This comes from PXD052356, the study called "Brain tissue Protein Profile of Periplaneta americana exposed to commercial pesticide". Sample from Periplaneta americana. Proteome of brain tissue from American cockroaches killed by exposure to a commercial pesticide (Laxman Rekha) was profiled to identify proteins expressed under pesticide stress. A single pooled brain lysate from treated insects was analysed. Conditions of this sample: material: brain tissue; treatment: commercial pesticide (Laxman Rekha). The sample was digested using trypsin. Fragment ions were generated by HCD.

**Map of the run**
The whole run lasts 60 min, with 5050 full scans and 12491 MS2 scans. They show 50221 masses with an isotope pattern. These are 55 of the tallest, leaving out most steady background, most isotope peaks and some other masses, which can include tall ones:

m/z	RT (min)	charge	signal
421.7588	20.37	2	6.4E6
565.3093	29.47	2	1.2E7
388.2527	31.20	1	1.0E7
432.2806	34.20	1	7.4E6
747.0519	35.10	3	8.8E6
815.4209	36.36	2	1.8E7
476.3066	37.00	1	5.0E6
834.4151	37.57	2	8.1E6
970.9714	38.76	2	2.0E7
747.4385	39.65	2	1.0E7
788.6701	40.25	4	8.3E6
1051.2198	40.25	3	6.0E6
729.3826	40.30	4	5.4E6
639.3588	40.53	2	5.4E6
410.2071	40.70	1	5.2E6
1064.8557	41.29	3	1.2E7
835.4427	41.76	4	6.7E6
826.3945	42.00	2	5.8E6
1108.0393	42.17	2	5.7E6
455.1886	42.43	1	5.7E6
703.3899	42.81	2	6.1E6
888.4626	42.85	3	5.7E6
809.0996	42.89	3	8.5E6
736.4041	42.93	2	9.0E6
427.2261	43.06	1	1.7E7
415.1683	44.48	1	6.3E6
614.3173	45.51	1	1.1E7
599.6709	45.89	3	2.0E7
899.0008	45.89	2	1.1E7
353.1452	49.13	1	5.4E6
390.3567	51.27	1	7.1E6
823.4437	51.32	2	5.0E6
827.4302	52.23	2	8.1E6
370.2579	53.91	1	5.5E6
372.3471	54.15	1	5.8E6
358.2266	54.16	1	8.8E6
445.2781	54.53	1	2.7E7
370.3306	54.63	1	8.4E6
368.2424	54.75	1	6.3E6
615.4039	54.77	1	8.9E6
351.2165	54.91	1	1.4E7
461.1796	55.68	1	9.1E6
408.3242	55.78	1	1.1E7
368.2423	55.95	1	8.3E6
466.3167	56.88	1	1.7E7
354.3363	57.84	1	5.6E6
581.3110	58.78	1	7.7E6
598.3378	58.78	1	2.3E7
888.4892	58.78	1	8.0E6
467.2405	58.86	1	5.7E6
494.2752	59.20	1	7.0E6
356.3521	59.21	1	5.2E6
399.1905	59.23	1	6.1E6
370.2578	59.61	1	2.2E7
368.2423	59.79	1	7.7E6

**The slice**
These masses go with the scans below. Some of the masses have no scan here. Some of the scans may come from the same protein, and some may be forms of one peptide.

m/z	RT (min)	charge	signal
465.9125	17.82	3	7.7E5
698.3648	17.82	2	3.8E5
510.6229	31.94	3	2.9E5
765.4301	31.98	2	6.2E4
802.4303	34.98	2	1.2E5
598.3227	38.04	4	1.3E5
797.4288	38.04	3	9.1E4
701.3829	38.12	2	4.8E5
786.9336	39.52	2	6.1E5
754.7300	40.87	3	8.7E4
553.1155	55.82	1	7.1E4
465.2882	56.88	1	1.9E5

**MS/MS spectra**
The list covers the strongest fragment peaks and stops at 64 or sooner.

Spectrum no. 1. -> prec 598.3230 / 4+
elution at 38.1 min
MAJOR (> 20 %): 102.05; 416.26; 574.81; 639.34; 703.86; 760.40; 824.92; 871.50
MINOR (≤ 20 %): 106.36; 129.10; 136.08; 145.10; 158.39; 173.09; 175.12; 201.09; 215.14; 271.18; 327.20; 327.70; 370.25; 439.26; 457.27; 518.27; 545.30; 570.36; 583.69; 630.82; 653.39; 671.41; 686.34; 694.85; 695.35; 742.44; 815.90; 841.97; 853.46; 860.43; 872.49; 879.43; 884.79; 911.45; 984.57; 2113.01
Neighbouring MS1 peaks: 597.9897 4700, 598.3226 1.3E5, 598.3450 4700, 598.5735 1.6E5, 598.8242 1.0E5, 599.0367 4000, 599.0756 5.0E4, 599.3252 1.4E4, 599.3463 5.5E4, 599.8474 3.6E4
Interpreted peaks: 175.12: y1 +R, 416.26: y4 +GAL, 545.30: y5 +E, 879.43: y8 +GNY, 518.27: y9^2 +R, 574.81: y10^2 +I, 639.34: y11^2 +E, 703.86: y12^2 +E, 760.40: y13^2 +L, 824.92: y14^2 +E, 860.43: y15^2 +A, 370.25: b3 +KLQ, 457.27: b4 +S, 570.36: b5 +I, 671.41: b6 +T, 742.44: b7 +A, 871.50: b8 +E, 984.57: b9 +L, 841.97: b15^2, 271.18: y2-17, 630.82: y11-17^2, 694.85: y12-18^2, 695.35: y12-17^2, 815.90: y14-18^2, 439.26: b4-18, 653.39: b6-18, 327.20: b6-18^2, 327.70: b6-17^2, 145.10: int TA-28, 173.09: int TA, 201.09: int AE, 215.14: int IT, 102.05: imm(E), 136.08: imm(Y)
Suggested sequence: KLQSITAELEEIRGNYEGALR (99%)

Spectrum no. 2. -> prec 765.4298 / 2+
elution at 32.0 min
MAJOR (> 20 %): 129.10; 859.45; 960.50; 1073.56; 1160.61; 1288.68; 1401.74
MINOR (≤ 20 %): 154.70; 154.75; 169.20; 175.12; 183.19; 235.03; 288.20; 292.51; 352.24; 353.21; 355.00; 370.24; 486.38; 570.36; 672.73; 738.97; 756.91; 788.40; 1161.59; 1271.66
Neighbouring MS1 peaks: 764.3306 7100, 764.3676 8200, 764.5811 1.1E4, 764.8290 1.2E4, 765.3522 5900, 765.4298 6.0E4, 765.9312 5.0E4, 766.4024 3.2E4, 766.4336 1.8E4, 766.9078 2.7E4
Relative to scan 1, this peptide measures about 860.42 Da lighter. Shared peaks include scan 1's b3, b5 and y1.
Interpreted peaks: 175.12: y1 +R, 288.20: y2 +I, 859.45: y7, 960.50: y8 +T, 1160.61: y10 +SI, 1288.68: y11 +Q, 1401.74: y12 +L, 370.24: b3 +KLQ, 570.36: b5 +SI, 1271.66: y11-17, 352.24: b3-18
Suggested sequence: KLQSITAELEEIR (99%)

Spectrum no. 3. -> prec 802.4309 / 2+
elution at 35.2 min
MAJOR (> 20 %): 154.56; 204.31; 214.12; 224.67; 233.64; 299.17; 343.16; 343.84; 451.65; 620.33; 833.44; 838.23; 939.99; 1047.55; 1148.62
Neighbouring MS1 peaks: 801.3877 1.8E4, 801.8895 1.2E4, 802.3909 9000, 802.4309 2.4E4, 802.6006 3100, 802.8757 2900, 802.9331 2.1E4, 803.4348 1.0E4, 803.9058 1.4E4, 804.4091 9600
Interpreted peaks: 620.33: y6, 833.44: y8 +NV, 1148.62: y11 +TTI, 214.12: b2 +VN, 343.16: b3 +E
Suggested sequence: VNELTTINVN(+0.98)LSSAK (80%)

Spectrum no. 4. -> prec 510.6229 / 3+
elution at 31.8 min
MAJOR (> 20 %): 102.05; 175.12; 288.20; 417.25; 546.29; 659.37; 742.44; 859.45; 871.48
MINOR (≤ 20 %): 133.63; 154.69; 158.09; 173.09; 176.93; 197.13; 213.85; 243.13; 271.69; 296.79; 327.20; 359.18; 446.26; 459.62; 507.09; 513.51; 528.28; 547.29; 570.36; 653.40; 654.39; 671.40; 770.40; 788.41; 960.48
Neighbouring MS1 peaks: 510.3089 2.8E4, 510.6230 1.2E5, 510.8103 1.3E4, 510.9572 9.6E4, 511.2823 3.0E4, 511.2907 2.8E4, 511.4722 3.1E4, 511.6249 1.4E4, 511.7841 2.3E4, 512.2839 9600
The same neutral mass as scan 2, at another charge and at about the same time. Recurring here: that scan's b5, y1, y2, y7 and y8.
Interpreted peaks: 175.12: y1 +R, 288.20: y2 +I, 417.25: y3 +E, 546.29: y4 +E, 659.37: y5 +L, 788.41: y6 +E, 859.45: y7 +A, 960.48: y8 +T, 570.36: b5, 671.40: b6 +T, 742.44: b7 +A, 871.48: b8 +E, 158.09: y1-17, 528.28: y4-18, 770.40: y6-18, 653.40: b6-18, 654.39: b6-17, 327.20: b6-18^2, 173.09: int TA, 243.13: int EL, 102.05: imm(E)
Suggested sequence: KLQSITAELEEIR (99%)

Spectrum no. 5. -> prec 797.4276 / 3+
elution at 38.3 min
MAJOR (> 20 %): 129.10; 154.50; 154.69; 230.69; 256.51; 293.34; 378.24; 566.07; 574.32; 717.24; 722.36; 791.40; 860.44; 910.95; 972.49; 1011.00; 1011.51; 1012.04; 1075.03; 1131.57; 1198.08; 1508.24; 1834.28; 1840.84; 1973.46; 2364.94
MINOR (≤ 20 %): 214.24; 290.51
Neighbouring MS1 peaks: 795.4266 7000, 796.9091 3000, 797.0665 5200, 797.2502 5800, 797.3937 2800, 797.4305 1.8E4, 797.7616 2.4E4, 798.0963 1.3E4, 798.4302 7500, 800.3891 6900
Interpreted peaks: 860.44: y15^2, 910.95: y16^2 +T, 1075.03: y19^2 +QSI, 1131.57: y20^2 +L
Suggested sequence: KLQSITAELEEIRGNYEGALR (60%)

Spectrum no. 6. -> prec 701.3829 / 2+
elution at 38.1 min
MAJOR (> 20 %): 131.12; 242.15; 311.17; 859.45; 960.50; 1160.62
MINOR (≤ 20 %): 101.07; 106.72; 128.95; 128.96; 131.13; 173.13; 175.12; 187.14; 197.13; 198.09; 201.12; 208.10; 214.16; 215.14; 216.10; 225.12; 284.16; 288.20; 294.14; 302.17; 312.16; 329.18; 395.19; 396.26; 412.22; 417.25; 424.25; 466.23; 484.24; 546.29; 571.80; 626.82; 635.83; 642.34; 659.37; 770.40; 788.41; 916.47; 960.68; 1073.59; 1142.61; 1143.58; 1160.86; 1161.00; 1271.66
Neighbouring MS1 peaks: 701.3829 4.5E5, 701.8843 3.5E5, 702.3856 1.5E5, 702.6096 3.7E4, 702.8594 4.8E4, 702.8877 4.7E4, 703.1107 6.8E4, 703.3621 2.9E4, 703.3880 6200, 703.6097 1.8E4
Relative to scan 2, this peptide measures about 128.09 Da lighter. Shared peaks include scan 2's y1, y2, y7, y8 and y10. Moved by the same mass: that scan's b3 to 242.15 (b2 here).
Interpreted peaks: 175.12: y1 +R, 288.20: y2 +I, 417.25: y3 +E, 546.29: y4 +E, 659.37: y5 +L, 788.41: y6 +E, 859.45: y7 +A, 960.50: y8 +T, 1073.59: y9 +I, 1160.62: y10 +S, 242.15: b2 +LQ, 329.18: b3 +S, 642.34: y5-17, 770.40: y6-18, 1142.61: y10-18, 571.80: y10-18^2, 1271.66: y11-17, 635.83: y11-18^2, 225.12: b2-17, 311.17: b3-18, 312.16: b3-17, 424.25: b4-18, 214.16: a2, 173.13: int SI-28, 187.14: int IT-28, 197.13: int IT-18, 198.09: int QS-18, 201.12: int SI, 215.14: int IT, 216.10: int QS, 284.16: int SIT-18, 302.17: int SIT, 101.07: imm(Q)
Suggested sequence: LQSITAELEEIR (99%)

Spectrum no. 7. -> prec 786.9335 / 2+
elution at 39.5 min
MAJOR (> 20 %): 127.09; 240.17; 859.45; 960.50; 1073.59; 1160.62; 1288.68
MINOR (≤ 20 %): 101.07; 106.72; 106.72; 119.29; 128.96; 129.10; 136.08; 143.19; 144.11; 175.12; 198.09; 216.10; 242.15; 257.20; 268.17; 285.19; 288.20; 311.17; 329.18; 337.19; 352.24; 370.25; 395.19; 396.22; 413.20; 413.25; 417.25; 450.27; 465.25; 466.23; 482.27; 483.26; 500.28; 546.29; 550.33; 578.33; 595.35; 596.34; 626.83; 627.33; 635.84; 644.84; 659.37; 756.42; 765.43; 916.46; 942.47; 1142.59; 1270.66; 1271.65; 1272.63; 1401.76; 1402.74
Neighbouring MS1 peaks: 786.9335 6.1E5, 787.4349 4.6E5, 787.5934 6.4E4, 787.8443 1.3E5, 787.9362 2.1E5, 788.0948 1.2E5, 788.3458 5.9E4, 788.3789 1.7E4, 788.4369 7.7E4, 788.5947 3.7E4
Compared with scan 4, the neutral mass is about 43.01 Da heavier. Recurring here: scan 4's y1, y2, y3, y4, y5, y7 and y8.
Interpreted peaks: 175.12: y1 +R, 288.20: y2 +I, 417.25: y3 +E, 546.29: y4 +E, 659.37: y5 +L, 859.45: y7 +AE, 960.50: y8 +T, 1073.59: y9 +I, 1160.62: y10 +S, 1288.68: y11 +Q, 644.84: y11^2, 1401.76: y12 +L, 285.19: b2 +K(+43.01)L, 413.25: b3 +Q, 500.28: b4 +S, 1270.66: y11-18, 1271.65: y11-17, 635.84: y11-18^2, 268.17: b2-17, 396.22: b3-17, 482.27: b4-18, 483.26: b4-17, 595.35: b5-18, 596.34: b5-17, 144.11: a1, 257.20: a2, 198.09: int QS-18, 216.10: int QS, 242.15: int LQ, 311.17: int LQS-18, 329.18: int LQS, 101.07: imm(Q)
Suggested sequence: K(+43.01)LQSITAELEEIR (90%)

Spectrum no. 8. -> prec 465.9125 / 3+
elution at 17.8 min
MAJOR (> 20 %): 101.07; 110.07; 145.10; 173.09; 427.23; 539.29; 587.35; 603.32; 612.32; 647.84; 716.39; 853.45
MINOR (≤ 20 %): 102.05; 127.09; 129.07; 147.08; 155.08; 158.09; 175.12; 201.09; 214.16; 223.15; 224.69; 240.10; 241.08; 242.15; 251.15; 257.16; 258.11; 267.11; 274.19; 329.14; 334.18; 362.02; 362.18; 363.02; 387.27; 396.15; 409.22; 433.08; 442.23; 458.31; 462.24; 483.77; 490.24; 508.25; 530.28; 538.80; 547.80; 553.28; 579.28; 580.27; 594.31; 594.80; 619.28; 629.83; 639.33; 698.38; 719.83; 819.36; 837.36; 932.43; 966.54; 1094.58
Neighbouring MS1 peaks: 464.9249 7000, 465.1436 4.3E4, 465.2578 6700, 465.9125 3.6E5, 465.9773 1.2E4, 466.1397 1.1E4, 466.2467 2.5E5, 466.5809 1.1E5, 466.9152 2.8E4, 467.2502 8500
Interpreted peaks: 175.12: y1 +R, 274.19: y2 +V, 387.27: y3 +L, 458.31: y4 +A, 587.35: y5 +E, 716.39: y6 +E, 853.45: y7 +H, 427.23: y7^2, 966.54: y8 +L, 483.77: y8^2, 547.80: y9^2 +Q, 612.32: y10^2 +E, 647.84: y11^2 +A, 173.09: b2 +TA, 158.09: y1-17, 257.16: y2-17, 698.38: y6-18, 538.80: y9-18^2, 539.29: y9-17^2, 603.32: y10-18^2, 639.33: y11-17^2, 155.08: b2-18, 145.10: a2, 201.09: int AE, 214.16: int QL-28, 223.15: int LH-28, 240.10: int EQ-18, 242.15: int QL, 251.15: int LH, 258.11: int EQ, 267.11: int HE, 329.14: int AEQ, 396.15: int HEE, 442.23: int AEQL, 508.25: int EQLH, 101.07: imm(Q), 102.05: imm(E), 110.07: imm(H)
Suggested sequence: TAEQLHEEALVR (99%)

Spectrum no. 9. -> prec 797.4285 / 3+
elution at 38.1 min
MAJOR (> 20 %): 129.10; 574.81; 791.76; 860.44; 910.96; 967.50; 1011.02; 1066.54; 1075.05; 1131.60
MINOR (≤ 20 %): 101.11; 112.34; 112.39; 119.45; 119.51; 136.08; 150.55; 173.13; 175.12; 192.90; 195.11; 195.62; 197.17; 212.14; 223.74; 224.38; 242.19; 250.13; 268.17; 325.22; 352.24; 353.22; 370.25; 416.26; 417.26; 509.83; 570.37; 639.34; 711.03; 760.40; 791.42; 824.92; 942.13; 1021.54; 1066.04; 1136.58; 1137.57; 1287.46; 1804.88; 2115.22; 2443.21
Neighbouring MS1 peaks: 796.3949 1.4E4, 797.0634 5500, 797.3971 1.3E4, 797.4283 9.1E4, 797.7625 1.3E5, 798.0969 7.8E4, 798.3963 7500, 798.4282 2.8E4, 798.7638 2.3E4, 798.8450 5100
Same neutral mass as scan 1, at another charge and at about the same time. Recurring here: that scan's b5, y1, y4, y10^2, y11^2, y13^2, y14^2 and y15^2.
Interpreted peaks: 175.12: y1 +R, 416.26: y4 +GAL, 574.81: y10^2, 639.34: y11^2 +E, 760.40: y13^2 +LE, 824.92: y14^2 +E, 860.44: y15^2 +A, 910.96: y16^2 +T, 967.50: y17^2 +I, 1011.02: y18^2 +S, 1075.05: y19^2 +Q, 1131.60: y20^2 +L, 242.19: b2 +KL, 370.25: b3 +Q, 570.37: b5 +SI, 1066.04: y19-18^2, 1066.54: y19-17^2, 352.24: b3-18, 353.22: b3-17, 101.11: a1, 791.42: precursor-18^3, 791.76: precursor-17^3, 136.08: imm(Y)
Suggested sequence: KLQSITAELEEIRGNYEGALR (99%)

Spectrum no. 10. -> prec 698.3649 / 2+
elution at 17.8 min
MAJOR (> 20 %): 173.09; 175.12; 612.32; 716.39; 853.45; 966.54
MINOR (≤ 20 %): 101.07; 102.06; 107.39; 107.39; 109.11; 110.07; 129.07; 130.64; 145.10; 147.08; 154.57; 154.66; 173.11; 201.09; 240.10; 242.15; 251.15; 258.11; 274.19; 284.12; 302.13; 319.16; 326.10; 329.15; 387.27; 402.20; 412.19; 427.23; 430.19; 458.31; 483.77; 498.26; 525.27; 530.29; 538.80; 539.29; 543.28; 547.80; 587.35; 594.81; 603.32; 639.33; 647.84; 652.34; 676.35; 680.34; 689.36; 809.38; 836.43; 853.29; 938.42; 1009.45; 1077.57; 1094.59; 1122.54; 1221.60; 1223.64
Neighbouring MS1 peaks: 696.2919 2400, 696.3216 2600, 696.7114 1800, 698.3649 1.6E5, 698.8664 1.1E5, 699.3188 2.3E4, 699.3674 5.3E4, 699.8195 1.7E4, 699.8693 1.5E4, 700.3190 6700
Same neutral mass as scan 8, at another charge and at about the same time. Recurring here: that scan's y6, y7, y7^2, y8, y8^2, y9^2, y10^2 and y11^2.
Interpreted peaks: 175.12: y1 +R, 274.19: y2 +V, 387.27: y3 +L, 458.31: y4 +A, 587.35: y5 +E, 716.39: y6 +E, 853.45: y7 +H, 427.23: y7^2, 966.54: y8 +L, 483.77: y8^2, 1094.59: y9 +Q, 547.80: y9^2, 1223.64: y10 +E, 612.32: y10^2, 647.84: y11^2 +A, 173.09: b2 +TA, 302.13: b3 +E, 430.19: b4 +Q, 543.28: b5 +L, 680.34: b6 +H, 809.38: b7 +E, 938.42: b8 +E, 1009.45: b9 +A, 1122.54: b10 +L, 1221.60: b11 +V, 836.43: y7-17, 1077.57: y9-17, 538.80: y9-18^2, 539.29: y9-17^2, 603.32: y10-18^2, 639.33: y11-17^2, 284.12: b3-18, 412.19: b4-18, 525.27: b5-18, 145.10: a2, 402.20: a4, 652.34: a6, 689.36: precursor-18^2, 201.09: int AE, 240.10: int EQ-18, 242.15: int QL, 251.15: int LH, 258.11: int EQ, 329.15: int AEQ, 101.07: imm(Q), 102.06: imm(E), 110.07: imm(H)
Suggested sequence: TAEQLHEEALVR (99%)

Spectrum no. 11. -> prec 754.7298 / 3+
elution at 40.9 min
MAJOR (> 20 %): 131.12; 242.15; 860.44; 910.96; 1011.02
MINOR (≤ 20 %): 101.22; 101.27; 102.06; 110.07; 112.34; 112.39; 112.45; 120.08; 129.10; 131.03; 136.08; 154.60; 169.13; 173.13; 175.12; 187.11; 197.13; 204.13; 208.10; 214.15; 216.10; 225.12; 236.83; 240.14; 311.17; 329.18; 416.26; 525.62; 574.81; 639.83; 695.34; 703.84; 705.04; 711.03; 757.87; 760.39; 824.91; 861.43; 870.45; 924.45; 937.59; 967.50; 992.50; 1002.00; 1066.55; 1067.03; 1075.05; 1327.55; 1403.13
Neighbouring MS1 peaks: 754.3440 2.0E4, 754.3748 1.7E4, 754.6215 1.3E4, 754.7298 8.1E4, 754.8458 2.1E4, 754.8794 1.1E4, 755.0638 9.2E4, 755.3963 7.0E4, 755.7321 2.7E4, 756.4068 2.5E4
Compared with scan 1, this peptide measures about 128.10 Da lighter. Shared peaks include scan 1's y1, y4, y10^2, y12^2, y13^2, y14^2 and y15^2. Moved by the same mass: that scan's b3 to 242.15 (b2 here), b4 to 329.18 (b3 here).
Interpreted peaks: 175.12: y1 +R, 416.26: y4 +GAL, 574.81: y10^2, 703.84: y12^2 +EE, 760.39: y13^2 +L, 824.91: y14^2 +E, 860.44: y15^2 +A, 910.96: y16^2 +T, 967.50: y17^2 +I, 1011.02: y18^2 +S, 1075.05: y19^2 +Q, 242.15: b2 +LQ, 329.18: b3 +S, 861.43: y8-18, 695.34: y12-17^2, 1002.00: y18-18^2, 1066.55: y19-17^2, 225.12: b2-17, 311.17: b3-18, 214.15: a2, 216.10: int QS, 102.06: imm(E), 136.08: imm(Y)
Suggested sequence: LQSITAELEEIRGNYEGALR (99%)

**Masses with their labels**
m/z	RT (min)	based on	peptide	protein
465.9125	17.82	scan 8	TAEQLHEEALVR	Paramyosin (A0A2P0XJ16)
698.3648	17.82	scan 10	TAEQLHEEALVR	Paramyosin (A0A2P0XJ16)
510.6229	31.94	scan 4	KLQSITAELEEIR	Paramyosin (A0A2P0XJ16)
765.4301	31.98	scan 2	KLQSITAELEEIR	Paramyosin (A0A2P0XJ16)
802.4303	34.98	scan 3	VNELTTINVN(+0.98)LSSAK (uncertain)	Paramyosin (A0A2P0XJ16), if the peptide is right
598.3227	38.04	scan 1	KLQSITAELEEIRGNYEGALR	Paramyosin (A0A2P0XJ16)
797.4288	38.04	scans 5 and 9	KLQSITAELEEIRGNYEGALR	Paramyosin (A0A2P0XJ16)
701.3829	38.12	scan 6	LQSITAELEEIR	Paramyosin (A0A2P0XJ16)
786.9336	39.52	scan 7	K(+43.01)LQSITAELEEIR	Paramyosin (A0A2P0XJ16)
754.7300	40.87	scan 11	LQSITAELEEIRGNYEGALR	Paramyosin (A0A2P0XJ16)
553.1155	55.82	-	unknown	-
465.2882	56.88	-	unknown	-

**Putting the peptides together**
- Scans 1, 2, 4, 6, 7, 8, 9, 10 and 11: 5 peptides of Paramyosin (A0A2P0XJ16). These scans cover residues 605-625 and 629-640 of its 882 residues. Scans 3 and 5 may belong here too.